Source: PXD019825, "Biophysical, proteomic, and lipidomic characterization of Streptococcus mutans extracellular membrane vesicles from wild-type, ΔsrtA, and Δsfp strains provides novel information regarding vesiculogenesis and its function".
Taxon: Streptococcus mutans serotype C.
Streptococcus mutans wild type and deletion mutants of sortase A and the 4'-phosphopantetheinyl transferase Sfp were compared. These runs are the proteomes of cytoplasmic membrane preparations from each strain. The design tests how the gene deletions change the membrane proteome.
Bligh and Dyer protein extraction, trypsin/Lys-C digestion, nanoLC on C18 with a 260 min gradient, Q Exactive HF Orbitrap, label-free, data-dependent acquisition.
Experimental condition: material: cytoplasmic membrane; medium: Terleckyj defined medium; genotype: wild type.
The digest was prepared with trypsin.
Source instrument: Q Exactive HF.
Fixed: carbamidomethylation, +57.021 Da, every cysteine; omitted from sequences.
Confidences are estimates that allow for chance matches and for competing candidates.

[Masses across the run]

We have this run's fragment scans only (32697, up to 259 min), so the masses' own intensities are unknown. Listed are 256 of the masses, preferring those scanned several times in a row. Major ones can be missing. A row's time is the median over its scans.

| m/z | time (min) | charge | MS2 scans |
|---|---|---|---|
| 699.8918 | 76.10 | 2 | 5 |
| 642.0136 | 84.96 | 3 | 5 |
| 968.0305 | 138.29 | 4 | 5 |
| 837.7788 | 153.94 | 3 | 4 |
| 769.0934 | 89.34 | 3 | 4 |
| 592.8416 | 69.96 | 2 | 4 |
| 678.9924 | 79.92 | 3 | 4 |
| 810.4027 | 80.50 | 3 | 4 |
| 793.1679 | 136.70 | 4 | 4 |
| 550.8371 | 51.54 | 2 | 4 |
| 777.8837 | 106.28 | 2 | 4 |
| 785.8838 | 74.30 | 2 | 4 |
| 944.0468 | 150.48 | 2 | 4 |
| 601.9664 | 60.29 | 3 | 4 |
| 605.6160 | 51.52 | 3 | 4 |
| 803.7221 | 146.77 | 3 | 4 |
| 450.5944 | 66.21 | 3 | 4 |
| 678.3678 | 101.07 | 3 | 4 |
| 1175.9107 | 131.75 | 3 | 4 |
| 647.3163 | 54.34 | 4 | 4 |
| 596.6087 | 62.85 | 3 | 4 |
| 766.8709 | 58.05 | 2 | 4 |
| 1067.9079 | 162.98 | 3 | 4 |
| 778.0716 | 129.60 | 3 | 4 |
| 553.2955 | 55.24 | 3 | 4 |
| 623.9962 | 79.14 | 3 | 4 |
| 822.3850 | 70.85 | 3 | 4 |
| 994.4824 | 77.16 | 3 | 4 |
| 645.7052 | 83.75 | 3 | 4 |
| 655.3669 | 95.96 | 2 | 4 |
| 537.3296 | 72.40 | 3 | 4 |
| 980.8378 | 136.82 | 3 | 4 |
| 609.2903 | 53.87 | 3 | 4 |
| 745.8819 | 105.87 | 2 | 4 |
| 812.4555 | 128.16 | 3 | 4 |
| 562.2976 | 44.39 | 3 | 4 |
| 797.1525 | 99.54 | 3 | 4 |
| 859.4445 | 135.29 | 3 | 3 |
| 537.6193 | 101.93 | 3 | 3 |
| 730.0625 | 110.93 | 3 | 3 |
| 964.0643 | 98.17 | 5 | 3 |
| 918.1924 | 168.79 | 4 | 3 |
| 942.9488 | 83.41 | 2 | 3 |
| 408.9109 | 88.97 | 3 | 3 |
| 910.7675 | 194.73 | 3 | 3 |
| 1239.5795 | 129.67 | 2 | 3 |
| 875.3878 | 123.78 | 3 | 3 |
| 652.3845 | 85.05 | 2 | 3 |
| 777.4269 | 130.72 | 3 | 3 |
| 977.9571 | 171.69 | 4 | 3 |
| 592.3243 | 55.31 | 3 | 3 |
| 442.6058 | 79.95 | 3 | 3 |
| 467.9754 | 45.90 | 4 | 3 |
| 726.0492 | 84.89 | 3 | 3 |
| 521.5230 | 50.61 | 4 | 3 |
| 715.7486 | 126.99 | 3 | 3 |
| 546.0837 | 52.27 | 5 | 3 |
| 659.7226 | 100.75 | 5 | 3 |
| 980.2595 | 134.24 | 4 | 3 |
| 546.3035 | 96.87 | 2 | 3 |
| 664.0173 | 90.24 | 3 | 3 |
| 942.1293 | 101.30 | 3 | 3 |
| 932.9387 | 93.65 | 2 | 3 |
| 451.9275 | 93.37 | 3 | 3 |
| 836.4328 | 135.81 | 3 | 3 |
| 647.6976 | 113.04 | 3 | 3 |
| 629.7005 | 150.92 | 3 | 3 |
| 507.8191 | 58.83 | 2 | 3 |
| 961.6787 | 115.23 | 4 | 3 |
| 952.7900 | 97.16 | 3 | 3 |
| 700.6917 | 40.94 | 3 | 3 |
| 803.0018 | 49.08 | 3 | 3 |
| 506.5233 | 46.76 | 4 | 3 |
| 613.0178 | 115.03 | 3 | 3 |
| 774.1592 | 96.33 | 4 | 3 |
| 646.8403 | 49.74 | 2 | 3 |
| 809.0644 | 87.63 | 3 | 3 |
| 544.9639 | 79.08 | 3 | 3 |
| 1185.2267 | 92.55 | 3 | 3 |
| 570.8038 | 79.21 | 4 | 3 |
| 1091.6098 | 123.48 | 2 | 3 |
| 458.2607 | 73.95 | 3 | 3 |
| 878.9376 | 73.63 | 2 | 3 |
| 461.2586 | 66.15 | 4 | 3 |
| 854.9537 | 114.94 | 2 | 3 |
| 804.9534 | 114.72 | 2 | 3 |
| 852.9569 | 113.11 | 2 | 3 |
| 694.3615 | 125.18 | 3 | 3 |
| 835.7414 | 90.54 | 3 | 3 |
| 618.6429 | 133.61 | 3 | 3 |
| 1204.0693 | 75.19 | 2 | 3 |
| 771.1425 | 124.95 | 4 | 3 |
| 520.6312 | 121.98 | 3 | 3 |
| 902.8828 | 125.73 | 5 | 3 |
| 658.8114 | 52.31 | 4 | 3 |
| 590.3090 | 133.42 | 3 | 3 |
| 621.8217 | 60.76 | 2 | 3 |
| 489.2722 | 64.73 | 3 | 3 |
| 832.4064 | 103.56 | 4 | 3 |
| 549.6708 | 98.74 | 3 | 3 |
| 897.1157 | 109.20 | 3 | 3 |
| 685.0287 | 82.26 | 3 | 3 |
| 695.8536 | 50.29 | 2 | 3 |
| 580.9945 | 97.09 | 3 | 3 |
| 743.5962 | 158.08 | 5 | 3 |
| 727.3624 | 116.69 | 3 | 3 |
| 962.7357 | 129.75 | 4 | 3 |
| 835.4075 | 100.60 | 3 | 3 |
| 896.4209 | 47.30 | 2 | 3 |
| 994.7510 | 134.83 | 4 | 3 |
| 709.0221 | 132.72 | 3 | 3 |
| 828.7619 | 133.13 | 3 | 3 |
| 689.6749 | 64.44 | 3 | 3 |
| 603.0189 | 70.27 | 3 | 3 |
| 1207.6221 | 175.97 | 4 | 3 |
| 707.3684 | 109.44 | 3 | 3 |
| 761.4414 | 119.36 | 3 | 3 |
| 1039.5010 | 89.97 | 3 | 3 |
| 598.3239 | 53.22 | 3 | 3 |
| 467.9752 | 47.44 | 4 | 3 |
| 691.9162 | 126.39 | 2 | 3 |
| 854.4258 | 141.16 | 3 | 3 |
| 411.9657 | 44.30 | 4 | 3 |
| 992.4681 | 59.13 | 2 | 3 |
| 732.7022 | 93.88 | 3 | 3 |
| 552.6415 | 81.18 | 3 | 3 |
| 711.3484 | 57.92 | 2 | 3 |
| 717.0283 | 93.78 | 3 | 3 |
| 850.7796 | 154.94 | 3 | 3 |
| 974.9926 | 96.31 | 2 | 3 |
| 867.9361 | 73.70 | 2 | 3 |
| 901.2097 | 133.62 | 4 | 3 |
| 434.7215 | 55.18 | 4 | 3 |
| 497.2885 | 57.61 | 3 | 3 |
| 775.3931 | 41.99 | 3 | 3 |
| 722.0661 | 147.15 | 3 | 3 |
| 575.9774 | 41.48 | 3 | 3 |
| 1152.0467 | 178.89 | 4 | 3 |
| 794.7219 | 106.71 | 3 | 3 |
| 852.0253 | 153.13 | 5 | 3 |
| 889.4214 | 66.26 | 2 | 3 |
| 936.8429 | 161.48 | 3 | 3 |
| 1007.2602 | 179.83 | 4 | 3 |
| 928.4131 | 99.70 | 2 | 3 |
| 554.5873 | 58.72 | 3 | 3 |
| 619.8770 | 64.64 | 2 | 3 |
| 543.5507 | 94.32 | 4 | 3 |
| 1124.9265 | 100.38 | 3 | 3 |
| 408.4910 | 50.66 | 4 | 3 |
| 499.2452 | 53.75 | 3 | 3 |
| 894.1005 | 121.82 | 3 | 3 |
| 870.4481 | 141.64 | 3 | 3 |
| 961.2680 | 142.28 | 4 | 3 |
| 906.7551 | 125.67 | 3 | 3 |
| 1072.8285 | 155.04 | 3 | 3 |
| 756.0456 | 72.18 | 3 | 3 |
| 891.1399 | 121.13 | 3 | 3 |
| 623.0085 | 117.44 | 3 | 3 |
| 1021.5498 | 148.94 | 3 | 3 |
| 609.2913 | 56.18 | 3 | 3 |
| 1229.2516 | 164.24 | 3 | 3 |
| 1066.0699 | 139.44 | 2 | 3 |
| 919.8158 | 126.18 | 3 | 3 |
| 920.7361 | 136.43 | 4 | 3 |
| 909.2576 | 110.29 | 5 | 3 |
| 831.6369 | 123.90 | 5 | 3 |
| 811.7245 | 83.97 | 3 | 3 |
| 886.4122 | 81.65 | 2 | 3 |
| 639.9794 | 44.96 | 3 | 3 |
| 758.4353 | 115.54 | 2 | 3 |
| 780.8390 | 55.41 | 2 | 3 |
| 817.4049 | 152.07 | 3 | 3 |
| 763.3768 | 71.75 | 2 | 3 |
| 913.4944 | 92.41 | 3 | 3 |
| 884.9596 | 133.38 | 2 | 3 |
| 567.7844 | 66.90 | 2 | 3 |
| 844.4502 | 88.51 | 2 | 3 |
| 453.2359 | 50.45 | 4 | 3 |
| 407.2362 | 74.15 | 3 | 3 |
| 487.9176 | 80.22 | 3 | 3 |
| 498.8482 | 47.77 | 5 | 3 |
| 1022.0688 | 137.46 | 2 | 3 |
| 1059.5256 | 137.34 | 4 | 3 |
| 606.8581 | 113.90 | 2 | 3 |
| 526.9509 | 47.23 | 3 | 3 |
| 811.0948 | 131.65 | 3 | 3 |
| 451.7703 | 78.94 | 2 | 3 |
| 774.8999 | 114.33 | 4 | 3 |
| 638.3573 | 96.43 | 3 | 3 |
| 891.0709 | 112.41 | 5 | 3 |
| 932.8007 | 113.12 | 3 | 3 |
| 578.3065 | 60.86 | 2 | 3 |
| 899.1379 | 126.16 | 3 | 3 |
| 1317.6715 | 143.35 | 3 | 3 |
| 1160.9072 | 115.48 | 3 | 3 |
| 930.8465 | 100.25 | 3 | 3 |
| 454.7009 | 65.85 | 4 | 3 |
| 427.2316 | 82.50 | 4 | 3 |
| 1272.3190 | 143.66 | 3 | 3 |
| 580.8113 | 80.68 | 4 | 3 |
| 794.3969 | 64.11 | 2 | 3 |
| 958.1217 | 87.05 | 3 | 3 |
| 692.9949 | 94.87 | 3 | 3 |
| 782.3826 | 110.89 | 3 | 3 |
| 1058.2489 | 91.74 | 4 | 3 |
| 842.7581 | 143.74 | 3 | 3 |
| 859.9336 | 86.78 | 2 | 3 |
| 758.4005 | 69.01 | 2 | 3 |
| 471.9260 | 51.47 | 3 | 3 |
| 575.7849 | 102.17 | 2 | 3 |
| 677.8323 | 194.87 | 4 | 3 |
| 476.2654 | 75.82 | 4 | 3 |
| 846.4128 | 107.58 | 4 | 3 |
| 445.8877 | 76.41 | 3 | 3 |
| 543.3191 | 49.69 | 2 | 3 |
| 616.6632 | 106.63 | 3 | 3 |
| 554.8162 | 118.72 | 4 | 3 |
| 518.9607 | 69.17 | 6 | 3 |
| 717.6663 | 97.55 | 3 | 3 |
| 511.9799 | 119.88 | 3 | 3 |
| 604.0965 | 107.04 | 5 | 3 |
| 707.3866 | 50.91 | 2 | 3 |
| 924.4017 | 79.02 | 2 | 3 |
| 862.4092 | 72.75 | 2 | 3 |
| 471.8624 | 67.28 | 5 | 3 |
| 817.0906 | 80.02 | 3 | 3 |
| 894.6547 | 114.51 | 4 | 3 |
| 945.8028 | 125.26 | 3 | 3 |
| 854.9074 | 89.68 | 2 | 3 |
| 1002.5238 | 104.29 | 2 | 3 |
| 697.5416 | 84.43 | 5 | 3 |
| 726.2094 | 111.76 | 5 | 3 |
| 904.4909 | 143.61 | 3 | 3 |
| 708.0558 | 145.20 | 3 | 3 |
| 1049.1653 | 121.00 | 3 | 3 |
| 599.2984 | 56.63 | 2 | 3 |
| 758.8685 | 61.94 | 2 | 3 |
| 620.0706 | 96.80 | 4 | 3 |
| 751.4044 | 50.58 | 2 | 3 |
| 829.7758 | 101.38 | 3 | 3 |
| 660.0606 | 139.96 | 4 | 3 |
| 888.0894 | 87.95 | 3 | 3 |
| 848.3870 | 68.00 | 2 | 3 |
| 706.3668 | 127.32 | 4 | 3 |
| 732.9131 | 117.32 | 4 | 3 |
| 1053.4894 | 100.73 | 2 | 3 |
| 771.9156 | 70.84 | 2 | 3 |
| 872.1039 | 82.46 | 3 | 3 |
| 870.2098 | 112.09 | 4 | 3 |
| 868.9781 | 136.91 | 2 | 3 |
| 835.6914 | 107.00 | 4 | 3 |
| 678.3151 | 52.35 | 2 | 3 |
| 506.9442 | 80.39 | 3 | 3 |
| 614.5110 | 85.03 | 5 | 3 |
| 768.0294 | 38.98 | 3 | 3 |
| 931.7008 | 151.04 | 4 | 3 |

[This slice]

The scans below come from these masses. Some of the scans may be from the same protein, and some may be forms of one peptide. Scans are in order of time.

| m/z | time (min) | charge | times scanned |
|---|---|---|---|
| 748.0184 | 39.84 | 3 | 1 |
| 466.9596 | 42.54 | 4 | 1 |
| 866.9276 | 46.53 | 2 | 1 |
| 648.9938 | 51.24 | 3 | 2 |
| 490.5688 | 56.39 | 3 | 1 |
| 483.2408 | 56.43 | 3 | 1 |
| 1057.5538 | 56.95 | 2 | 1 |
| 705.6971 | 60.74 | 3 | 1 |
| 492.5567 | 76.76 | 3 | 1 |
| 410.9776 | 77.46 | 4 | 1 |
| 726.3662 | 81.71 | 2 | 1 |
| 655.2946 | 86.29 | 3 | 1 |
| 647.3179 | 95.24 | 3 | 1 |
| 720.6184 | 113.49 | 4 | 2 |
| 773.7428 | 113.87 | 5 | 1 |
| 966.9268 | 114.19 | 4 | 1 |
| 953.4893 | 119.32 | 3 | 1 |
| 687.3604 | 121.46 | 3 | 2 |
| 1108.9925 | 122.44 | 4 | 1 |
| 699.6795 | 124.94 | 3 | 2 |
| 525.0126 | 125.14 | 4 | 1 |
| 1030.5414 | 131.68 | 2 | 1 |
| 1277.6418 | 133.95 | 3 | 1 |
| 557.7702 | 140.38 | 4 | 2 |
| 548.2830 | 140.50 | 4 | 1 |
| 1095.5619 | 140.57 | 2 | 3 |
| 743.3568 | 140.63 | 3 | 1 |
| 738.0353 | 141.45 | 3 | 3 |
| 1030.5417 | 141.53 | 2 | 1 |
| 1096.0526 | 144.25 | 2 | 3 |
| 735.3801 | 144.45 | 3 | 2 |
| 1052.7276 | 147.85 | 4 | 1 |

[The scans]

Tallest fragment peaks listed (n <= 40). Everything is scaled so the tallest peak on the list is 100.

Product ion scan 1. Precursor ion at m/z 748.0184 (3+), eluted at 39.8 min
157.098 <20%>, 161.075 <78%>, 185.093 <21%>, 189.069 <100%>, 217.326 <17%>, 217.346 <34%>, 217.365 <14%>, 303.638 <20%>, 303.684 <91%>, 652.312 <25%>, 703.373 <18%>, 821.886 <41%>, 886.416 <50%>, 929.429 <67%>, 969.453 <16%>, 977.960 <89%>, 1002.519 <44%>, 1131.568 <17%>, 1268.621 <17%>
Putative peptide: GMVPSGASTGEHEAVELRDGDK
ID confidence: 90%
Peak annotations:
PS-CO internal	157.098
a2	161.075
PS internal	185.093
b2	189.069
y6	703.373
y15²⁺	821.886
y18²⁺	929.429
y19²⁺	977.960
y9	1002.519
y10	1131.568
y11	1268.621

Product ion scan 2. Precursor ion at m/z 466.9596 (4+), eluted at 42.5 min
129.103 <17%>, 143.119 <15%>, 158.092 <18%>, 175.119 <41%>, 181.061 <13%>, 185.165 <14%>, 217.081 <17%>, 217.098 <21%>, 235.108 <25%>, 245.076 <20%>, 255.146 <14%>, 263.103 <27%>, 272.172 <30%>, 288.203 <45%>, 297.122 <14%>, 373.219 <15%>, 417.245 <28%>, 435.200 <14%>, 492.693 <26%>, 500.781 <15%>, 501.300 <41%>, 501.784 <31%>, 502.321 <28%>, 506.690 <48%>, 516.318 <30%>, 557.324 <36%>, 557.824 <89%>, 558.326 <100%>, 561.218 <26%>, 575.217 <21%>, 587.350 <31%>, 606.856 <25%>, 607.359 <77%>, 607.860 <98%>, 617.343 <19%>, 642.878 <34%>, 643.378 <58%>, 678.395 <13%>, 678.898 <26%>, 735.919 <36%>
Putative peptide: GMVPSGASTGEHEAVELR plus a calcium ion in place of two protons (+37.947 Da), site not determined
ID confidence: 40%
Peak annotations:
y1-NH3	158.092
y1	175.119
y2	288.203
y3	417.245
y4	516.318
b12²⁺	575.217
y5	587.350

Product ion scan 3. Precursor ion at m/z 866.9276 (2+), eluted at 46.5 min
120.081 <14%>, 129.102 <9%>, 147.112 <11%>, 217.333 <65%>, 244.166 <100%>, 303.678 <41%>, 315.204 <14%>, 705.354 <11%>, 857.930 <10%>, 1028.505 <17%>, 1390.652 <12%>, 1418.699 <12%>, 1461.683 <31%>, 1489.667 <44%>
Putative peptide: ERGLETAVGDEGGFAPK
ID confidence: 90%
Peak annotations:
F immonium	120.081
y1-H2O	129.102
y1	147.112
y2	244.166
y3	315.204
y7	705.354
precursor-H2O²⁺	857.930
b10	1028.505
b15	1489.667

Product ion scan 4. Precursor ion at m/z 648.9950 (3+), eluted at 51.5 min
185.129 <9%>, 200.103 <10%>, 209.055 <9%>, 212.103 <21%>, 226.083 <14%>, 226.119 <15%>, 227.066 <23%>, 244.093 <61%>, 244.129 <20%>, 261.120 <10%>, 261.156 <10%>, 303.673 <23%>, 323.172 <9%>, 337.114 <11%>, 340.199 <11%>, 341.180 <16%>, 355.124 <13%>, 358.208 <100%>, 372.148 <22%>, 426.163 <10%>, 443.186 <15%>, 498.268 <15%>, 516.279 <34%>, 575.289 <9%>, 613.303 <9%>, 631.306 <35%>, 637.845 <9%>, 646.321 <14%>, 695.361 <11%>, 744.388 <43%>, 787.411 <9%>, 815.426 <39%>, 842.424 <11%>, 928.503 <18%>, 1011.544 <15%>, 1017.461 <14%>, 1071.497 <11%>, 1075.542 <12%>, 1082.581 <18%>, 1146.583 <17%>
Putative peptide: DQQAIDKAM[+15.9949]IALDGTPNK
ID confidence: 99%
Peak annotations:
AI internal	185.129
QA internal	200.103
PN internal	212.103
b2-H2O	226.083
b2-NH3	227.066
b2	244.093
y2-NH3	244.129
y2	261.156
y3-H2O	340.199
y3-NH3	341.180
b3-NH3	355.124
y3	358.208
b3	372.148
b4-NH3	426.163
b4	443.186
y5-H2O	498.268
y5	516.279
y6-H2O	613.303
y6	631.306
y12²⁺	637.845
y13²⁺	695.361
y7	744.388
y15²⁺	787.411
y8	815.426
y9	928.503
y10-CH4SO	1011.544
b9	1017.461
y10	1075.542
y11-CH4SO	1082.581
y11	1146.583

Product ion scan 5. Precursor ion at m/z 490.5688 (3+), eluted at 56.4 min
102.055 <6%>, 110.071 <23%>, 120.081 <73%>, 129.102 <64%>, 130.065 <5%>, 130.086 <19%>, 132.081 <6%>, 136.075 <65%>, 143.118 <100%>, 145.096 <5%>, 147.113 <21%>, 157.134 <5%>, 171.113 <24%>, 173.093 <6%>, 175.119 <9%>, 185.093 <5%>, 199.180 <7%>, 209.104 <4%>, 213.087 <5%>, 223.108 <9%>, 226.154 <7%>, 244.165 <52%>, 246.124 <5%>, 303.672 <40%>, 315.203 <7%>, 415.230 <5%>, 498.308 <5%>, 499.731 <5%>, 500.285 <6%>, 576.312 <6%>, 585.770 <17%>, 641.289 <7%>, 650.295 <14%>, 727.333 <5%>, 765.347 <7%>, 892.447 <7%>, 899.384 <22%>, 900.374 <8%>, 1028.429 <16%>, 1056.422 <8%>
Compared with scan 3, the neutral mass is about 263.16 Da lighter. The peaks in common include scan 3's y1, y2 and y3.
Putative peptide: GLETAVGDEGGFAPK and a sodium ion in place of a proton (+21.982 Da), position not fixed by the fragments
ID confidence: 90%
Peak annotations:
E immonium	102.055
F immonium	120.081
y1-H2O	129.102
y1-NH3	130.086
a2	143.118
TA-CO internal	145.096
y1	147.113
b2	171.113
TA internal	173.093
y2-H2O	226.154
y2	244.165
y3	315.203
y10²⁺	499.731
y6	576.312
y12²⁺	585.770
y13-H2O²⁺	641.289
y13²⁺	650.295
y7	727.333
y9	899.384

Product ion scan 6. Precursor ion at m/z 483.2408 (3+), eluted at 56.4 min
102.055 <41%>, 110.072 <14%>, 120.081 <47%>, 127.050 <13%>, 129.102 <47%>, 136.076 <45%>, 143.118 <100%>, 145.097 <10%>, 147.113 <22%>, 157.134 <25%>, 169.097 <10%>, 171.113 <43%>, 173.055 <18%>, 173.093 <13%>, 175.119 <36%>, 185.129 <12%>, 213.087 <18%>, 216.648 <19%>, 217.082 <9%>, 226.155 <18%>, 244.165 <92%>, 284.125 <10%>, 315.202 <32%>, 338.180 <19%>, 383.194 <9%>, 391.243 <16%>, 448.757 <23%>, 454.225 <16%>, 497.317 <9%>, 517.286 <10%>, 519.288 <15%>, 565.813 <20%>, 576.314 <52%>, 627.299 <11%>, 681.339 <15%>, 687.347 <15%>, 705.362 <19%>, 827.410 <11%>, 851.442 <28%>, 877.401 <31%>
Compared with scan 5, the neutral mass is about 21.98 Da lighter. Recurring here: scan 5's b2, y1, y2, y3 and y6. Shifted by that mass: scan 5's y7 to 705.362, y9 to 877.401.
Putative peptide: GLETAVGDEGGFAPK
ID confidence: 99%
Peak annotations:
E immonium	102.055
F immonium	120.081
y1-H2O	129.102
a2	143.118
TA-CO internal	145.097
y1	147.113
AP internal	169.097
b2	171.113
GD internal	173.055
TA internal	173.093
y2-H2O	226.155
y2	244.165
y3	315.202
b4-H2O	383.194
b5-H2O	454.225
y5	519.288
y6	576.314
y7-H2O	687.347
y7	705.362
y9	877.401

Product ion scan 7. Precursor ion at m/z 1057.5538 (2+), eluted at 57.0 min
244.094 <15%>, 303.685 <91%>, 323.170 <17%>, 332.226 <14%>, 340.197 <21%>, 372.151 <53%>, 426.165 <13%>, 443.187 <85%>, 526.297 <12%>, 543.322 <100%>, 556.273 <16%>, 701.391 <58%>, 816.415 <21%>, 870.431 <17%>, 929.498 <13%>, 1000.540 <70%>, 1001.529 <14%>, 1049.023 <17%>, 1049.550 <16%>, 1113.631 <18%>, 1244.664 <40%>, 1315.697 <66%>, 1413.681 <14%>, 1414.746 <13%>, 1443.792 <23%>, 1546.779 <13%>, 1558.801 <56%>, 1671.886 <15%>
Compared with scan 4, the neutral mass is about 169.13 Da heavier. Shared peaks include that scan's b2, b3 and b4. Moved by the same mass: that scan's y10 to 1244.664 (y12 here), y11 to 1315.697 (y13 here).
Putative peptide: DQQAIDKAMIALDGTPNKGK
ID confidence: 99%
Peak annotations:
b2	244.094
y3	332.226
PNK internal	340.197
b3	372.151
b4-NH3	426.165
b4	443.187
y5-NH3	526.297
y5	543.322
b5	556.273
y7	701.391
y8	816.415
b8	870.431
y9	929.498
y10	1000.540
precursor-NH3²⁺	1049.023
y11	1113.631
y12	1244.664
y13	1315.697
b13	1413.681
y14	1443.792
y15	1558.801
y16	1671.886

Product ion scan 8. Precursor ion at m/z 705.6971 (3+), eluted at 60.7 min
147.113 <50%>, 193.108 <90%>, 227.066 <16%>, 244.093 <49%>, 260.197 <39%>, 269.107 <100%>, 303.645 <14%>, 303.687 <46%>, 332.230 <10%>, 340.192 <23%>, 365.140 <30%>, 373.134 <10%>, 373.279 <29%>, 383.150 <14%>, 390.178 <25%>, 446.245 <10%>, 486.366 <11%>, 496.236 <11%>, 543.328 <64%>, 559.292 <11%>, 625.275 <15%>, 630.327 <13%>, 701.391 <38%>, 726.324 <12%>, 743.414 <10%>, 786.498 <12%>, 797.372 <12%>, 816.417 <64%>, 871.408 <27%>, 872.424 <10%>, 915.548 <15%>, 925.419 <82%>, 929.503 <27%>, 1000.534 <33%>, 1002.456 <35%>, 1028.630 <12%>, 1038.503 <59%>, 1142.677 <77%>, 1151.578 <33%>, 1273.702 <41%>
Relative to scan 7, the neutral mass is about 0.98 Da heavier. The peaks in common include that scan's b2, y3, y5, y7, y8, y9 and y10. Shifted by that mass: that scan's b3 to 373.134, b8 to 871.408.
Putative peptide: DQQ[+0.9840]AIDKAMIALDGTPNKGK
ID confidence: 98%
Peak annotations:
y1	147.113
b2-NH3	227.066
b2	244.093
y3	332.230
b3	373.134
y5	543.328
y7	701.391
y8	816.417
b8	871.408
y9	929.503
y10	1000.534
b9	1002.456

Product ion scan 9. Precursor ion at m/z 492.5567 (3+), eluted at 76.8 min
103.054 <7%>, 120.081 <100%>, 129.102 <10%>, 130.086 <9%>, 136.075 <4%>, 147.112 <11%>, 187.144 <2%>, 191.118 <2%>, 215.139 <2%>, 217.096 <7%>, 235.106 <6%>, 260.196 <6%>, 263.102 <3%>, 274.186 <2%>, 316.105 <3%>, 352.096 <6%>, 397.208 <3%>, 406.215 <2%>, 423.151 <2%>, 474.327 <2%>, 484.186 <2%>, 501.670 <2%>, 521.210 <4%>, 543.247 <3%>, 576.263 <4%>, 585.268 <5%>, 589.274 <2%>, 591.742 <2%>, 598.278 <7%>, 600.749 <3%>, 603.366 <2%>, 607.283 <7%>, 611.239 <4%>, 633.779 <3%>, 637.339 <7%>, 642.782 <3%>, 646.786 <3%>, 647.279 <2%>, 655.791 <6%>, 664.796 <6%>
Putative peptide: FDGTEDAVETIIK with a calcium ion in place of two protons (+37.947 Da); the site is not settled
ID confidence: 90%
Peak annotations:
F immonium	120.081
y1-H2O	129.102
y1-NH3	130.086
y1	147.112
y3²⁺	187.144
TI internal	215.139
a2	235.106
y2	260.196
b2	263.102
y4	474.327
y11-H2O²⁺	598.278
y5	603.366
y11²⁺	607.283
y12-H2O²⁺	655.791
y12²⁺	664.796

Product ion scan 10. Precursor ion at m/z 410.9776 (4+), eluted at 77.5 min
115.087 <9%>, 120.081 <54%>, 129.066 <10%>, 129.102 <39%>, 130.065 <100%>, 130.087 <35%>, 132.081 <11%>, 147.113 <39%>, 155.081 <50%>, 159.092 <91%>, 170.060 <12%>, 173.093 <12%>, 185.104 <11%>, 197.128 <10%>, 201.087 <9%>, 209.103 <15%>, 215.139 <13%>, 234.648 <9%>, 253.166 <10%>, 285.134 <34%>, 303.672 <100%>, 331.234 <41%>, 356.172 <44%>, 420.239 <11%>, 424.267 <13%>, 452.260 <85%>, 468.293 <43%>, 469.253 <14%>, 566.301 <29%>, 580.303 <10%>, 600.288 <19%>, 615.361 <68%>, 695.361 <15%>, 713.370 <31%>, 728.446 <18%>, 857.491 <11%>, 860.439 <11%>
Putative peptide: EALRWGAEIFHALK
ID confidence: 99%
Peak annotations:
F immonium	120.081
GA internal	129.066
y1-H2O	129.102
y1-NH3	130.087
y1	147.113
W immonium	159.092
a2	173.093
b2	201.087
HA internal	209.103
y4²⁺	234.648
FH internal	285.134
y3	331.234
FHA internal	356.172
y7-H2O²⁺	420.239
b4-H2O	452.260
y4	468.293
IFHA internal	469.253
y5	615.361
b6-H2O	695.361
b6	713.370
y6	728.446
y7	857.491

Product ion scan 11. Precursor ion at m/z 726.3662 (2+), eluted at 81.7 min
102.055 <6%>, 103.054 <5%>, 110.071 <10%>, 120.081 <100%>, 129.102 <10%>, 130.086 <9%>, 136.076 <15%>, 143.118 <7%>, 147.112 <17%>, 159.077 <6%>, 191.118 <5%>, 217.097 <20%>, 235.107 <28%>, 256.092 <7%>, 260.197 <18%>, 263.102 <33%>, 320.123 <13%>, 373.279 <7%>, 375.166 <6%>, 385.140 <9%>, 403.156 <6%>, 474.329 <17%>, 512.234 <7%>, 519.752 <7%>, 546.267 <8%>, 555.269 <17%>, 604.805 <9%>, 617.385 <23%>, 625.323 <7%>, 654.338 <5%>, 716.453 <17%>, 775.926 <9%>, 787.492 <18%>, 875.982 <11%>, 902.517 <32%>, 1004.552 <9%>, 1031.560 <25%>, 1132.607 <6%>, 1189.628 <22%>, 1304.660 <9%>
Relative to scan 9, the neutral mass is about 23.93 Da lighter. Shared peaks include that scan's b2, y1, y2 and y4.
Putative peptide: FDGTEDAVE[+14.0157]TIIK
ID confidence: 90%
Peak annotations:
E immonium	102.055
F immonium	120.081
y1-H2O	129.102
y1-NH3	130.086
y1	147.112
GT internal	159.077
a2	235.107
y2	260.197
b2	263.102
b3	320.123
y3	373.279
b4-H2O	403.156
y4	474.329
y5	617.385
y6	716.453
y7	787.492
y8	902.517
y9	1031.560
y10	1132.607
y11	1189.628
y12	1304.660

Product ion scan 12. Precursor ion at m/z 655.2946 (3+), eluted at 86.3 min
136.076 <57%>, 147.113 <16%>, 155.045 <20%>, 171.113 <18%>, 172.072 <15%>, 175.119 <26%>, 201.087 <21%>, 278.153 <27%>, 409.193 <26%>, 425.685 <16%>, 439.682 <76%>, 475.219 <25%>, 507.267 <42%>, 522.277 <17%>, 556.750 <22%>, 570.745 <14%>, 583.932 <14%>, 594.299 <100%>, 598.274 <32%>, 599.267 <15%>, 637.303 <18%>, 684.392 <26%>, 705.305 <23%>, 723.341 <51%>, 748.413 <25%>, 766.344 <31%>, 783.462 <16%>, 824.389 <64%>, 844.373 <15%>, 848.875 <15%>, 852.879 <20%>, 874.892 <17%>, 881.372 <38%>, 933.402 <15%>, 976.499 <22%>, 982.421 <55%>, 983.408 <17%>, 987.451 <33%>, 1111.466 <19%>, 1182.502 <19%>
Putative peptide: GNPTLEVEVYTESGAFGR, carrying a calcium ion in place of two protons (+37.947 Da) at an undetermined site
ID confidence: 40%
Peak annotations:
Y immonium	136.076
b2-NH3	155.045
b2	172.072
y1	175.119
y5	507.267
y6	594.299
y16³⁺	598.274
y7	723.341
y8	824.389
y9	987.451

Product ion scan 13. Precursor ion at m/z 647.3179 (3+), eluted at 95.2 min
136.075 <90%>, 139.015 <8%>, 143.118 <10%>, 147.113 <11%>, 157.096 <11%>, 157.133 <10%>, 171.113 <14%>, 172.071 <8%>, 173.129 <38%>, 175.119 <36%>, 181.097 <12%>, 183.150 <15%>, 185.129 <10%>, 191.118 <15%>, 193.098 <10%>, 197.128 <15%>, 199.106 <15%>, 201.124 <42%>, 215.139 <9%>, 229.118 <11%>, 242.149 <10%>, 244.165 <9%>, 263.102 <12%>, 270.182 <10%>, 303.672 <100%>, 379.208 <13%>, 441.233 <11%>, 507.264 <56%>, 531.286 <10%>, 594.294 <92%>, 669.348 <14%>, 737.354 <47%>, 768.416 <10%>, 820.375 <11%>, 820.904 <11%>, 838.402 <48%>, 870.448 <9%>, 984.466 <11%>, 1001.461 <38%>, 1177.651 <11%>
Putative peptide: GNPTLEVEVYTE[+14.0157]SGAFGR
ID confidence: 40%
Peak annotations:
Y immonium	136.075
PT-CO internal	171.113
b2	172.071
y1	175.119
PT-H2O internal	181.097
TL-H2O internal	197.128
PT internal	199.106
EV-CO internal	201.124
TL internal	215.139
EV internal	229.118
y3	379.208
PTLE internal	441.233
y5	507.264
y6	594.294
y7	737.354
y8	838.402
y9	1001.461

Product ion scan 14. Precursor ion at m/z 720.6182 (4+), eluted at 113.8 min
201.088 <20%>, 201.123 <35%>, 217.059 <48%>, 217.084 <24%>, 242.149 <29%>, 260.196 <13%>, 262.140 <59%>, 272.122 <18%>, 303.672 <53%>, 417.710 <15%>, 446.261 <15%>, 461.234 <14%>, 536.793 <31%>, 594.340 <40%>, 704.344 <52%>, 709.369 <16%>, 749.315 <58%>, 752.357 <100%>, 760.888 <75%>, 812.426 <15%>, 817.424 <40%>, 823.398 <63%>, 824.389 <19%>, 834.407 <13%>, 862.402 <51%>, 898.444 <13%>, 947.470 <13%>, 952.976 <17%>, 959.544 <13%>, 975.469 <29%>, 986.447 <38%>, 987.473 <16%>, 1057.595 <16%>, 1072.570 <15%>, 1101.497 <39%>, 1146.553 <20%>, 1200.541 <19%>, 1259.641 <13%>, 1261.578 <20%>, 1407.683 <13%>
Putative peptide: AVDNVNNIIAEALIGYDVRDQQAIDK + a sodium ion in place of a proton (+21.982 Da) (site open)
ID confidence: 40%
Peak annotations:
y2	262.140
AEA internal	272.122
y4	446.261
y9²⁺	536.793
y12²⁺	704.344
b7	749.315
y13²⁺	760.888
y14²⁺	817.424
a8	834.407
b8	862.402
y17²⁺	952.976
b9	975.469
y9	1072.570
y12	1407.683

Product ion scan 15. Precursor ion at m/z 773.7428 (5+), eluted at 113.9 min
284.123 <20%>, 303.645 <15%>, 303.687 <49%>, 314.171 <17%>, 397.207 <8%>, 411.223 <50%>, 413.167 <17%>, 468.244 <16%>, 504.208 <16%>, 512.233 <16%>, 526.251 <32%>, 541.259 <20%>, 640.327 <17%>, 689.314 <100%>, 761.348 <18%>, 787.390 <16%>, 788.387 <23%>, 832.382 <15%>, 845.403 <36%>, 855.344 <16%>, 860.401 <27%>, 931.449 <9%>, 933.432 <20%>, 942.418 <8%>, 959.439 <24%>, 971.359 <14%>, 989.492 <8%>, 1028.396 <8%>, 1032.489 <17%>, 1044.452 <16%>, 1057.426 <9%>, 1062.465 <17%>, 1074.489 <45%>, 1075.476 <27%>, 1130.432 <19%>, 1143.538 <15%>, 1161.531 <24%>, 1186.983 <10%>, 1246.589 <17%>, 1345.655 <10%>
Putative peptide: AIETAGYKPGEEVFLGFDCASSEFYDNGVYDYTK, carrying a sodium ion in place of a proton (+21.982 Da) at an undetermined site
ID confidence: 40%
Peak annotations:
PGE internal	284.123
b3	314.171
b4-H2O	397.207
y3	411.223
PGEE internal	413.167
b5-H2O	468.244
PGEEV internal	512.233
y4	526.251
y5	689.314
y6	788.387
y7	845.403
y14²⁺	855.344
y8-NH3	942.418
y8	959.439
y17²⁺	1028.396
y9	1074.489
y19²⁺	1130.432
y20²⁺	1186.983
b12	1246.589
b13	1345.655

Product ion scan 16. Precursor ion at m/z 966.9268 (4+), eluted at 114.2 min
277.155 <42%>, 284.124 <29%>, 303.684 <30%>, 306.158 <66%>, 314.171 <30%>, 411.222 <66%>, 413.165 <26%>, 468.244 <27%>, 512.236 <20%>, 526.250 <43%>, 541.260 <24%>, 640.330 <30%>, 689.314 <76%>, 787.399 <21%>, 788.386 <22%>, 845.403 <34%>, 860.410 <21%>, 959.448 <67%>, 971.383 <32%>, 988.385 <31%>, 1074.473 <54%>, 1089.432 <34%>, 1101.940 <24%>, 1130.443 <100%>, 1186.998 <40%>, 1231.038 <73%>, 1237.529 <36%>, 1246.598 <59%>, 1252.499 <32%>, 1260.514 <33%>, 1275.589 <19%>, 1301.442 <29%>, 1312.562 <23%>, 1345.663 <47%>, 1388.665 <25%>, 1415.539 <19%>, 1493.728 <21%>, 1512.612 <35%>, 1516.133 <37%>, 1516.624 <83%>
Putative peptide: AIETAGYKPGEEVFLGFDCASSEFYDNGVYDYTK plus a sodium ion in place of a proton (+21.982 Da), site not determined
ID confidence: 40%
Peak annotations:
PGE internal	284.124
b3	314.171
y3	411.222
PGEE internal	413.165
b5-H2O	468.244
PGEEV internal	512.236
y4	526.250
y5	689.314
y6	788.386
y7	845.403
y8	959.448
y9	1074.473
y18²⁺	1101.940
y19²⁺	1130.443
y10	1237.529
b12	1246.598
y21²⁺	1260.514
b13	1345.663
y26²⁺	1516.133
y26²⁺ isotope	1516.624

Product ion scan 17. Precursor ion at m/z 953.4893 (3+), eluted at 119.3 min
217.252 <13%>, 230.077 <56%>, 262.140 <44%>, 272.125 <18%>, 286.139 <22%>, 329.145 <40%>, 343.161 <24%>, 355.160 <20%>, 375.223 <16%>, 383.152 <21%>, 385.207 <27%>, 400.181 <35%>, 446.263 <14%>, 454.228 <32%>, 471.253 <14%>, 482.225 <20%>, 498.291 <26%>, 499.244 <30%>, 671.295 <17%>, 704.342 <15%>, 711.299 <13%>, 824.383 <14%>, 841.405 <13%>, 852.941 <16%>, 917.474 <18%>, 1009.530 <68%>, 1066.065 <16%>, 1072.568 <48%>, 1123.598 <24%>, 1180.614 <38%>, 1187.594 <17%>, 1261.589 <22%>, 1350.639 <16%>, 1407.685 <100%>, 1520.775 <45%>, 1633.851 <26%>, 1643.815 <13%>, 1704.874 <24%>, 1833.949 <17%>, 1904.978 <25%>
Putative peptide: AVDNVNN[+0.9840]IIAEALIGYDVRDQQAIDK
ID confidence: 75%
Next best: AVDNVN[+0.9840]NIIAEALIGYDVRDQQAIDK (prob. 20%)
Peak annotations under the best match:
DN internal	230.077
y2	262.140
AEA internal	272.125
b3	286.139
VDN internal	329.145
NN[+0.9840]I internal	343.161
y3	375.223
b4-NH3	383.152
IAEA internal	385.207
b4	400.181
y4	446.263
a5	471.253
b5-NH3	482.225
b5	499.244
y12²⁺	704.342
b7-NH3	711.299
b8-NH3	824.383
b8	841.405
y15²⁺	852.941
y16²⁺	917.474
y18²⁺	1009.530
y19²⁺	1066.065
y9	1072.568
y20²⁺	1123.598
y21²⁺	1180.614
y10	1187.594
y11	1350.639
y12	1407.685
y13	1520.775
y14	1633.851
y15	1704.874
y16	1833.949
y17	1904.978

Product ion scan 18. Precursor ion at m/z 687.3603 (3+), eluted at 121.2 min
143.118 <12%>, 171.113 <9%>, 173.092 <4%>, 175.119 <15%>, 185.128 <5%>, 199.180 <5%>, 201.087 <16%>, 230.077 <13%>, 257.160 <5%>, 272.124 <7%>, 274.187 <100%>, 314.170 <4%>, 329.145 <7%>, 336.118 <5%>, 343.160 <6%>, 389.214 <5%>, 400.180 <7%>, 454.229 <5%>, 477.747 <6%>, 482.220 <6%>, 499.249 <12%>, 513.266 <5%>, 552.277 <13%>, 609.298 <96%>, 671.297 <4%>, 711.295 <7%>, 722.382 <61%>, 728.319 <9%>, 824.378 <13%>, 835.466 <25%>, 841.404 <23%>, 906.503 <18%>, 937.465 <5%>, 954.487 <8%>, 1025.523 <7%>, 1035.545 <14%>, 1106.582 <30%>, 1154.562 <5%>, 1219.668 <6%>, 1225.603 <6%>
Putative peptide: AVDNVN[+0.9840]NIIAEALIGYDVR
ID confidence: 65%
Next best: AVDNVNN[+0.9840]IIAEALIGYDVR (prob. 35%)
Peak annotations under the best match:
a2	143.118
b2	171.113
AE-CO internal	173.092
y1	175.119
IA internal	185.128
AE internal	201.087
DN internal	230.077
y2-NH3	257.160
AEA internal	272.124
y2	274.187
IAE internal	314.170
VDN internal	329.145
GYD internal	336.118
N[+0.9840]NI internal	343.160
y3	389.214
b4	400.180
b5-NH3	482.220
b5	499.249
y4	552.277
y5	609.298
b7-NH3	711.295
y6	722.382
b7	728.319
b8-NH3	824.378
y7	835.466
b8	841.404
y8	906.503
b9-NH3	937.465
b9	954.487
b10	1025.523
y9	1035.545
y10	1106.582
b11	1154.562
y11	1219.668
b12	1225.603

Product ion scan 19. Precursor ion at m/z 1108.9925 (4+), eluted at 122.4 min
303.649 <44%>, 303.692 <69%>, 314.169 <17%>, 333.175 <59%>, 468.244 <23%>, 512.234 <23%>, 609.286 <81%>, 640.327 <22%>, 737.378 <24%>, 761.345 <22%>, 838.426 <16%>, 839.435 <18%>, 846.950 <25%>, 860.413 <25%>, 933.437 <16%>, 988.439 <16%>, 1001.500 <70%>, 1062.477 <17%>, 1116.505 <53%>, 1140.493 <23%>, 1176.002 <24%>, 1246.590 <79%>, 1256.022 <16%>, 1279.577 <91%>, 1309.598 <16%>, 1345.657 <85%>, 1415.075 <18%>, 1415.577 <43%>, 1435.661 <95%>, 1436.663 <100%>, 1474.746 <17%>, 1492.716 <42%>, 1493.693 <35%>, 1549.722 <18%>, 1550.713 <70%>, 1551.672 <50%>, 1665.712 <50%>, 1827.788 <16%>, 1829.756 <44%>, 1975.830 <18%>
Putative peptide: AIETAGYKPGEEVFLGFDCASSEFYDNGVYDYTKFEGEK
ID confidence: 90%
Peak annotations:
b3	314.169
y3	333.175
b5-H2O	468.244
PGEEV internal	512.234
y5	609.286
y6	737.378
y7	838.426
y8	1001.500
y9	1116.505
b12	1246.590
y10	1279.577
b13	1345.657
y12	1435.661
y12 isotope	1436.663
b14	1492.716
y13	1549.722
y15	1827.788

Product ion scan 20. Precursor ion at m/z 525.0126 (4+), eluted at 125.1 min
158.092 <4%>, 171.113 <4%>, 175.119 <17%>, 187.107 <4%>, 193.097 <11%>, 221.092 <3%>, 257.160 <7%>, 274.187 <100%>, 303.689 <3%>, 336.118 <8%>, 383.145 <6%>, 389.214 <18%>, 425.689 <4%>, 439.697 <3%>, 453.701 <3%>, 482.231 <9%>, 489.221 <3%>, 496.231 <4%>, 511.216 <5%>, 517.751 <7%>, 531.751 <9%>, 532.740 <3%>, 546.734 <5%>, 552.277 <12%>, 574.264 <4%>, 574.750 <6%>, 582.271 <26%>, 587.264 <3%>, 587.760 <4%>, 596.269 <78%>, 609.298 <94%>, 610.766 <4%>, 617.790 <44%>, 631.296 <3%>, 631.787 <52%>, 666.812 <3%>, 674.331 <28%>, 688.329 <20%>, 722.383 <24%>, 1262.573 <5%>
Putative peptide: AVDNVNNIIAEALIGYDVR, carrying a calcium ion in place of two protons (+37.947 Da) at an undetermined site
ID confidence: 40%
Peak annotations:
y1-NH3	158.092
b2	171.113
y1	175.119
GY-CO internal	193.097
GY internal	221.092
y2-NH3	257.160
y2	274.187
GYD internal	336.118
y3	389.214
y4	552.277
b6-NH3	596.269
y5	609.298
y6	722.383
b12	1262.573

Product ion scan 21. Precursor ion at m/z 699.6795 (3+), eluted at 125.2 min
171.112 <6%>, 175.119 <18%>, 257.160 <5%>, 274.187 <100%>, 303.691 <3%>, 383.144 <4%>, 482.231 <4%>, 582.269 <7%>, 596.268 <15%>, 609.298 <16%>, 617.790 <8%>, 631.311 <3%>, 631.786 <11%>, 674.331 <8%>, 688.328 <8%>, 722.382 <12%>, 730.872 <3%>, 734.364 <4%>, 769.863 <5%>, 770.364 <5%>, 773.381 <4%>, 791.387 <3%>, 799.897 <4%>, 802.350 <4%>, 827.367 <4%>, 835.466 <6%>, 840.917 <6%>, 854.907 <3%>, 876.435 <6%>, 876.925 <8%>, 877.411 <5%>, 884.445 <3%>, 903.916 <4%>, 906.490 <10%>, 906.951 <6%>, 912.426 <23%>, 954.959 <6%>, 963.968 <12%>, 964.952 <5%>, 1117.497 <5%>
Putative peptide: AVDNVNNIIAEALIGYDVR and a calcium ion in place of two protons (+37.947 Da), position not fixed by the fragments
ID confidence: 40%
Peak annotations:
b2	171.112
y1	175.119
y2-NH3	257.160
y2	274.187
y5	609.298
y6	722.382
y7	835.466
y17-H2O²⁺	954.959
y17²⁺	963.968

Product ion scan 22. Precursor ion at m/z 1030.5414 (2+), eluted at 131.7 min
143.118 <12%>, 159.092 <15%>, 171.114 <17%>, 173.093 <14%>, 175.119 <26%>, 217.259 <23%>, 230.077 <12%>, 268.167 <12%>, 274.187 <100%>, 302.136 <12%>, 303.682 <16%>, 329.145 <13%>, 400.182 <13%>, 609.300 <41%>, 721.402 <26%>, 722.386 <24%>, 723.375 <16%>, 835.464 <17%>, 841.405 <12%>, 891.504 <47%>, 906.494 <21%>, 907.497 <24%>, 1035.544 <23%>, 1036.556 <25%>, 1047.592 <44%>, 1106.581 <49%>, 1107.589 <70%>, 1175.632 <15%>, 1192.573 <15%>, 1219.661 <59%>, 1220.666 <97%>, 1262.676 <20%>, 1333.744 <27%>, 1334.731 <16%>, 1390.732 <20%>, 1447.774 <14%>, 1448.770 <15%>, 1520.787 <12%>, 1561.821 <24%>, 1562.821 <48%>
Putative peptide: AVDNVNN[+0.9840]IIAEALIGYDVR
ID confidence: 65%
Peak annotations:
a2	143.118
b2	171.114
y1	175.119
DN internal	230.077
y2	274.187
VDN internal	329.145
b4	400.182
y5	609.300
y6	722.386
y7	835.464
b8	841.405
y8	906.494
y9	1035.544
y9 isotope	1036.556
y10	1106.581
y11	1219.661
y13	1447.774
y13 isotope	1448.770
y14	1561.821

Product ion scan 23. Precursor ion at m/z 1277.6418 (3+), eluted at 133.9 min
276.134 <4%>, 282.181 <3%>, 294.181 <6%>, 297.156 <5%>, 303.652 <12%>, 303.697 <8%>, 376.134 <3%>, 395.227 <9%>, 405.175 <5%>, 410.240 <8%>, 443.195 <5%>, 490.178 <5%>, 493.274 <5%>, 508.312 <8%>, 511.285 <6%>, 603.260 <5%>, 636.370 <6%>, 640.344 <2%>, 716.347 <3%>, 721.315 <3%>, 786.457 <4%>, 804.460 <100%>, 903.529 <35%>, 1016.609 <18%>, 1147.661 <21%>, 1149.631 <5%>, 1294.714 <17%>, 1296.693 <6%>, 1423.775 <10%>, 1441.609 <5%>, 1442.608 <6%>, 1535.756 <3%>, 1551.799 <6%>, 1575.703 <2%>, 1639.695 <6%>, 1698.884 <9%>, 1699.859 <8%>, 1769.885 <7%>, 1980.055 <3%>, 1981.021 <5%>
Putative peptide: VLPTPMM[+15.9949]NIINGGSHSDAPIAFQEFM[+15.9949]IVPAGAPTFK
ID confidence: 30%
Next best: VLPTPM[+15.9949]MNIINGGSHSDAPIAFQEFM[+15.9949]IVPAGAPTFK (prob. 25%)
Peak annotations under the best match:
y2	294.181
y3	395.227
b5	508.312
y14	1551.799
y16	1769.885
y18	1980.055

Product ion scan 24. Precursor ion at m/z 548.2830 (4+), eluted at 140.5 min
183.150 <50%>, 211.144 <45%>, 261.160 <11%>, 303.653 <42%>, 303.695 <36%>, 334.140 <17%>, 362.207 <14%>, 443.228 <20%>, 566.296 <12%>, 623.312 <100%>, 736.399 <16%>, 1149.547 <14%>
Putative peptide: AAADFLEIPLYSYLGGFNTK
ID confidence: 90%
Peak annotations:
IP-CO internal	183.150
IP internal	211.144
FL internal	261.160
y6-NH3²⁺	303.653
ADF internal	334.140
y3	362.207
y5	566.296
y6	623.312
y7	736.399
y10	1149.547

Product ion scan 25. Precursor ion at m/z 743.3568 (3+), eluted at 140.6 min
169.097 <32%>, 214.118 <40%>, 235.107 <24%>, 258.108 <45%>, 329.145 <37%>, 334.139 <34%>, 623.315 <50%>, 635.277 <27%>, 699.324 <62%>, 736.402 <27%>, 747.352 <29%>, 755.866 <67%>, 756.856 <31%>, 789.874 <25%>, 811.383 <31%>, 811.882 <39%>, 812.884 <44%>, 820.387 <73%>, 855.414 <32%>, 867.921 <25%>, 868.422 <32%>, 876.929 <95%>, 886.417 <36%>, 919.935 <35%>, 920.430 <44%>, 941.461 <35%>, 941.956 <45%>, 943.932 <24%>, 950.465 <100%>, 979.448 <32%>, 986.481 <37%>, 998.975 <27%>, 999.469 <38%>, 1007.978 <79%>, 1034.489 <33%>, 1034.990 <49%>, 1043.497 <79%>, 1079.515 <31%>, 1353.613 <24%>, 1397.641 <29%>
Putative peptide: no peptide assigned

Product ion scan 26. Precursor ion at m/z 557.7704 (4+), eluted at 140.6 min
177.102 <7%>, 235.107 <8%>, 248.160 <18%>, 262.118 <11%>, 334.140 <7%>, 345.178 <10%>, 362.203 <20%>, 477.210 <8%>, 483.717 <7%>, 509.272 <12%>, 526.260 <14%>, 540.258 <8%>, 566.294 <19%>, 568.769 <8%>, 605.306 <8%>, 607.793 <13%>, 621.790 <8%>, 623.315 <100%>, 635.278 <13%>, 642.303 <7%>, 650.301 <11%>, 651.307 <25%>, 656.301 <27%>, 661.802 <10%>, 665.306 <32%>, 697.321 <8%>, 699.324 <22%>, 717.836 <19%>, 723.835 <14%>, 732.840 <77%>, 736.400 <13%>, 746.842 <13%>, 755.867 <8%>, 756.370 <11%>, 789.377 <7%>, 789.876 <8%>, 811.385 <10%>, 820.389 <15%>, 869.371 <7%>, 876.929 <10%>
Putative peptide: AAADFLEIPLYSYLGGFNTK, carrying a calcium ion in place of two protons (+37.947 Da) at an undetermined site
ID confidence: 40%
Peak annotations:
y2	248.160
GGF internal	262.118
ADF internal	334.140
y3-NH3	345.178
y3	362.203
y4	509.272
y5	566.294
y6-H2O	605.306
y6	623.315
y7	736.400
y14-H2O²⁺	811.385
y14²⁺	820.389
b8	869.371
y15²⁺	876.929

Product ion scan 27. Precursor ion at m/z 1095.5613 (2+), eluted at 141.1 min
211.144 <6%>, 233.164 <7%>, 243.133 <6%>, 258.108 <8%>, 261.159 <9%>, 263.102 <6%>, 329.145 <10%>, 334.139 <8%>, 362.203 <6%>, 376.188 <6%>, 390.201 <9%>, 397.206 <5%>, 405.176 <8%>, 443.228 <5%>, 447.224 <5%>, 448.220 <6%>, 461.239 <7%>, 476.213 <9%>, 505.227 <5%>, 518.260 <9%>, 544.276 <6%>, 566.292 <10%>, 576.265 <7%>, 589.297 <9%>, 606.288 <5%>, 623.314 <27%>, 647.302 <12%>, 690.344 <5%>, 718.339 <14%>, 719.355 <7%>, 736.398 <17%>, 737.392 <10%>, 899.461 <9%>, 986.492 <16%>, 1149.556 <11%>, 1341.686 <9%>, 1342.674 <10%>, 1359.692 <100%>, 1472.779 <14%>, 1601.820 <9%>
The same neutral mass as scan 24, at another charge. Shared peaks include scan 24's y3, y5, y6, y7 and y10.
Putative peptide: AAADFLEIPLYSYLGGFNTK
ID confidence: 99%
Peak annotations:
IP internal	211.144
FL-CO internal	233.164
LE internal	243.133
AAD internal	258.108
FL internal	261.159
DF internal	263.102
b4	329.145
ADF internal	334.139
y3	362.203
DFL internal	376.188
FLE internal	390.201
AADF internal	405.176
ADFL internal	447.224
a5	448.220
PLYS internal	461.239
b5	476.213
DFLE internal	505.227
y5	566.292
b6	589.297
y6-NH3	606.288
y6	623.314
a7	690.344
b7	718.339
y7	736.398
y8	899.461
y9	986.492
y10	1149.556
y12-H2O	1341.686
y12-NH3	1342.674
y12	1359.692
y13	1472.779
y14	1601.820

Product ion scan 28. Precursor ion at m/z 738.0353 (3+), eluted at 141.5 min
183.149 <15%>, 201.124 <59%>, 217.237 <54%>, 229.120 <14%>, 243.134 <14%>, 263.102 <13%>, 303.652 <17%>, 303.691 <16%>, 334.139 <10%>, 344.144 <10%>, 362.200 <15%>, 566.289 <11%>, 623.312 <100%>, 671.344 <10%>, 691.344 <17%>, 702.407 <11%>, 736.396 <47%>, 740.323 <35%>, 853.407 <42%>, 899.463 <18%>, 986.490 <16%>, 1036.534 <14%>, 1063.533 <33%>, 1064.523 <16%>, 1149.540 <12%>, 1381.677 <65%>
Putative peptide: AAADFLEIPLYSYLGGFNTK, carrying a sodium ion in place of a proton (+21.982 Da) at an undetermined site
ID confidence: 40%
Peak annotations:
LE internal	243.134
y6-NH3²⁺	303.652
y3	362.200
y5	566.289
y6	623.312
y12-H2O²⁺	671.344
y7	736.396
b7	740.323
b8	853.407
y8	899.463
y9	986.490
b10	1063.533
y10	1149.540

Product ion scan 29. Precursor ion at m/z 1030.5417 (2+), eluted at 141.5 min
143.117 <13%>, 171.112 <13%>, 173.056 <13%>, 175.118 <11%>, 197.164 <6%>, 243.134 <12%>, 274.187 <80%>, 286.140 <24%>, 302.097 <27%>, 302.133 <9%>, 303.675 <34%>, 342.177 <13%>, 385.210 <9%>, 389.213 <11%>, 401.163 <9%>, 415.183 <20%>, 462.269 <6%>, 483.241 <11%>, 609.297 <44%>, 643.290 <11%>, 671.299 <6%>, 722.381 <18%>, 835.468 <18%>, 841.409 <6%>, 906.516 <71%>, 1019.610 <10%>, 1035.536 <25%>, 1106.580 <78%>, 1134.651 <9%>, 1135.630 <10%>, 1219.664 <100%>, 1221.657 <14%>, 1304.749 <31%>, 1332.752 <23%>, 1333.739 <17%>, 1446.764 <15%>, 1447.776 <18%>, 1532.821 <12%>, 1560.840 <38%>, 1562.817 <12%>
Putative peptide: AVDN[+0.9840]VNNIIAEALIGYDVR
ID confidence: 95%
Peak annotations:
a2	143.117
b2	171.112
y1	175.118
y2	274.187
b3	286.140
NNI internal	342.177
IAEA internal	385.210
y3	389.213
b4	401.163
y5	609.297
y6	722.381
y7	835.468
b8	841.409
y9	1035.536
y10	1106.580
y11	1219.664
y12	1332.752
y14	1560.840

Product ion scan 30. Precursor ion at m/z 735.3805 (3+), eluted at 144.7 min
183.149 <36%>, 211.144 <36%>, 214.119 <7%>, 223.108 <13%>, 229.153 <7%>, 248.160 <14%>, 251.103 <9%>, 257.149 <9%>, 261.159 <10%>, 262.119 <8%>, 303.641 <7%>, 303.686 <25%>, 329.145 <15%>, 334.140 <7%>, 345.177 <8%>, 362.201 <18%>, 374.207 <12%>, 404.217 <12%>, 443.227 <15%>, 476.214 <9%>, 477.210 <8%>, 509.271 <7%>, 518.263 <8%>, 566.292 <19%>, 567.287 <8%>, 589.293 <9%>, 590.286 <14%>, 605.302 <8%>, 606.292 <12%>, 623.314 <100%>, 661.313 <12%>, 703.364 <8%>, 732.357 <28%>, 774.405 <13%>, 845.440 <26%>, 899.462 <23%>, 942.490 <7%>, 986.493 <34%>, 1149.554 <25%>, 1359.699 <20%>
Against scan 27, the neutral mass is about 14.01 Da heavier. The peaks in common include scan 27's b6, y3, y5, y6, y8, y9, y10 and y12. Moved by the same mass: that scan's b7 to 732.357.
Putative peptide: AAADFLE[+14.0157]IPLYSYLGGFNTK
ID confidence: 90%
Peak annotations:
IP-CO internal	183.149
IP internal	211.144
b3	214.119
YS-CO internal	223.108
LE[+14.0157]-CO internal	229.153
y2	248.160
YS internal	251.103
LE[+14.0157] internal	257.149
FL internal	261.159
FN internal	262.119
b4	329.145
ADF internal	334.140
y3-NH3	345.177
y3	362.201
PLY internal	374.207
FLE[+14.0157] internal	404.217
b5	476.214
y4	509.271
y5	566.292
b6	589.293
y6-H2O	605.302
y6-NH3	606.292
y6	623.314
b7	732.357
b8	845.440
y8	899.462
b9	942.490
y9	986.493
y10	1149.554
y12	1359.699

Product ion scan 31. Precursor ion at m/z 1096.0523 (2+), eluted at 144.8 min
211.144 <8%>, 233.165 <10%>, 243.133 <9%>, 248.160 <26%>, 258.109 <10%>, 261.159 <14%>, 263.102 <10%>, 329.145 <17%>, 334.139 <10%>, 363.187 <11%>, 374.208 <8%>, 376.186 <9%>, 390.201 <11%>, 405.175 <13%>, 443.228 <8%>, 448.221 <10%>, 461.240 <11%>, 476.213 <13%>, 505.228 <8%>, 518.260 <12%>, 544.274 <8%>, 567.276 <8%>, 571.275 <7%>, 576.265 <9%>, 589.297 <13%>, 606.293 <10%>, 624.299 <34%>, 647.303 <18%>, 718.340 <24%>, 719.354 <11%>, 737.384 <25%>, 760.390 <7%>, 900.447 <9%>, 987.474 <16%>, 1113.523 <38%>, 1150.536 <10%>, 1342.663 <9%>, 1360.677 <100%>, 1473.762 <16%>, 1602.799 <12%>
Relative to scan 27, this peptide measures about 0.98 Da heavier. Shared peaks include that scan's b4, b5, b6 and b7. Moved by the same mass: that scan's y3 to 363.187, y5 to 567.276, y6 to 624.299, y7 to 737.384, y8 to 900.447.
Putative peptide: AAADFLEIPLYSYLGGFN[+0.9840]TK
ID confidence: 99%
Peak annotations:
IP internal	211.144
FL-CO internal	233.165
LE internal	243.133
y2	248.160
AAD internal	258.109
FL internal	261.159
DF internal	263.102
b4	329.145
ADF internal	334.139
y3	363.187
PLY internal	374.208
DFL internal	376.186
FLE internal	390.201
AADF internal	405.175
a5	448.221
PLYS internal	461.240
b5	476.213
DFLE internal	505.228
y5	567.276
b6	589.297
y6-H2O	606.293
y6	624.299
b7	718.340
y7	737.384
y8	900.447
y9	987.474
y10	1150.536
y12-H2O	1342.663
y12	1360.677
y13	1473.762
y14	1602.799

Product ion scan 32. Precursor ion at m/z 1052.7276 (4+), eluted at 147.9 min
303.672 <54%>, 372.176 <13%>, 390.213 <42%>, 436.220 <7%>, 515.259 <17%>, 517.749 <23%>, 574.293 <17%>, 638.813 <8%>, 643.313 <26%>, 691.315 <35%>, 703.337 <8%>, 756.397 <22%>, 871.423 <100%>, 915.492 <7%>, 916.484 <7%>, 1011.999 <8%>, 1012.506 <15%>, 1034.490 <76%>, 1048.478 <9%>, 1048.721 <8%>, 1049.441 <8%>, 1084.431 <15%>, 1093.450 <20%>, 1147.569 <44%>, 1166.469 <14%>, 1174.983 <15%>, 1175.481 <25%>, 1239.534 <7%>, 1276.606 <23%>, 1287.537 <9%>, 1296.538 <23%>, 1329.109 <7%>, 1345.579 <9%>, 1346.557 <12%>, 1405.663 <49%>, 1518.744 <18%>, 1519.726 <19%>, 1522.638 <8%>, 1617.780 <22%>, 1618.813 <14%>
Putative peptide: RSAAEQIDYIEELVNKYPIITIEDAMDENDWDGWK + a calcium ion in place of two protons (+37.947 Da) (site open)
ID confidence: 40%
Peak annotations:
IEE internal	372.176
y3	390.213
b8²⁺	436.220
b5	515.259
b9²⁺	517.749
b10²⁺	574.293
b11²⁺	638.813
b6	643.313
y5	691.315
b12²⁺	703.337
b7	756.397
b8	871.423
b17²⁺	1011.999
b17²⁺ isotope	1012.506
b9	1034.490
precursor-NH3⁴⁺	1048.478
precursor-NH3⁴⁺ isotope	1048.721
y8	1049.441
y18-H2O²⁺	1084.431
y18²⁺	1093.450
b10	1147.569
y19-NH3²⁺	1166.469
y19²⁺	1174.983
y19²⁺ isotope	1175.481
b11	1276.606
y21-NH3²⁺	1287.537
y22²⁺	1345.579
b12	1405.663
b13	1518.744
y25-NH3²⁺	1522.638
b14	1617.780

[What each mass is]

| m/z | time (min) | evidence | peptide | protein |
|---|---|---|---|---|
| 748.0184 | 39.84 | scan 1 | GMVPSGASTGEHEAVELRDGDK | eno |
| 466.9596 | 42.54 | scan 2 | GMVPSGASTGEHEAVELR with a calcium ion in place of two protons (+37.947 Da) (unlocalised) (only a guess) | eno, if the peptide is right |
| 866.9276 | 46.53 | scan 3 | ERGLETAVGDEGGFAPK | eno |
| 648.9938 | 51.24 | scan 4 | DQQAIDKAM[+15.9949]IALDGTPNK | eno |
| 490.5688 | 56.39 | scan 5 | GLETAVGDEGGFAPK with a sodium ion in place of a proton (+21.982 Da); the site is not settled | eno |
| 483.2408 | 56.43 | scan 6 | GLETAVGDEGGFAPK | eno |
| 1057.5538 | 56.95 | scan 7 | DQQAIDKAMIALDGTPNKGK | eno |
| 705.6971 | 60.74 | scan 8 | DQQ[+0.9840]AIDKAMIALDGTPNKGK | eno |
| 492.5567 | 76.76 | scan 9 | FDGTEDAVETIIK + a calcium ion in place of two protons (+37.947 Da) (site open) | eno |
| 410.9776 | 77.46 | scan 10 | EALRWGAEIFHALK | eno |
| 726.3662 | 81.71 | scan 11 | FDGTEDAVE[+14.0157]TIIK | eno |
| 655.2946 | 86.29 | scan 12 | GNPTLEVEVYTESGAFGR, carrying a calcium ion in place of two protons (+37.947 Da) at an undetermined site (only a guess) | eno, if the peptide is right |
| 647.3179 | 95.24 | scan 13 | GNPTLEVEVYTE[+14.0157]SGAFGR (only a guess) | eno, if the peptide is right |
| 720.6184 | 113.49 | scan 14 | AVDNVNNIIAEALIGYDVRDQQAIDK with a sodium ion in place of a proton (+21.982 Da); the site is not settled (only a guess) | eno, if the peptide is right |
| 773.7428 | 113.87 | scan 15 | AIETAGYKPGEEVFLGFDCASSEFYDNGVYDYTK with a sodium ion in place of a proton (+21.982 Da); the site is not settled (only a guess) | eno, if the peptide is right |
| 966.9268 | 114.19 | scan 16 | AIETAGYKPGEEVFLGFDCASSEFYDNGVYDYTK with a sodium ion in place of a proton (+21.982 Da) (unlocalised) (only a guess) | eno, if the peptide is right |
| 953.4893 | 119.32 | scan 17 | AVDNVNN[+0.9840]IIAEALIGYDVRDQQAIDK (site uncertain) | eno |
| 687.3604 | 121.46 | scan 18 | AVDNVN[+0.9840]NIIAEALIGYDVR (site uncertain) | eno |
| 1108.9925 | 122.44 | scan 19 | AIETAGYKPGEEVFLGFDCASSEFYDNGVYDYTKFEGEK | eno |
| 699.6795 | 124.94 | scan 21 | AVDNVNNIIAEALIGYDVR, carrying a calcium ion in place of two protons (+37.947 Da) at an undetermined site (only a guess) | eno, if the peptide is right |
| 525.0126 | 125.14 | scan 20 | AVDNVNNIIAEALIGYDVR and a calcium ion in place of two protons (+37.947 Da), position not fixed by the fragments (only a guess) | eno, if the peptide is right |
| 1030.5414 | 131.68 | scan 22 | AVDNVNN[+0.9840]IIAEALIGYDVR (uncertain) | eno, if the peptide is right |
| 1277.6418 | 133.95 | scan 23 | VLPTPMM[+15.9949]NIINGGSHSDAPIAFQEFM[+15.9949]IVPAGAPTFK (only a guess) | eno, if the peptide is right |
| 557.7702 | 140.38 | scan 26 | AAADFLEIPLYSYLGGFNTK with a calcium ion in place of two protons (+37.947 Da) (unlocalised) (only a guess) | eno, if the peptide is right |
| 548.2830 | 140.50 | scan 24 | AAADFLEIPLYSYLGGFNTK | eno |
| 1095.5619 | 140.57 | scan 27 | AAADFLEIPLYSYLGGFNTK | eno |
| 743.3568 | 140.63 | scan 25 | unknown | - |
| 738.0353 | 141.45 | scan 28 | AAADFLEIPLYSYLGGFNTK and a sodium ion in place of a proton (+21.982 Da), position not fixed by the fragments (only a guess) | eno, if the peptide is right |
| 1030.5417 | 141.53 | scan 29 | AVDN[+0.9840]VNNIIAEALIGYDVR | eno |
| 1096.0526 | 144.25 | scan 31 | AAADFLEIPLYSYLGGFN[+0.9840]TK | eno |
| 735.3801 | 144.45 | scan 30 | AAADFLE[+14.0157]IPLYSYLGGFNTK | eno |
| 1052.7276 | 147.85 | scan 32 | RSAAEQIDYIEELVNKYPIITIEDAMDENDWDGWK with a calcium ion in place of two protons (+37.947 Da) (unlocalised) (only a guess) | eno, if the peptide is right |

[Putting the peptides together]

- Scans 1, 3, 4, 5, 6, 7, 8, 9, 10, 11, 17, 18, 19, 24, 27, 29, 30 and 31: 11 peptides of Enolase (eno, Q8DTS9). These scans cover residues 35-56, 67-105, 121-140, 177-190 and 195-263 of its 432 residues. Scans 2, 12, 13, 14, 15, 16, 20, 21, 22, 23, 26, 28 and 32 may belong here too.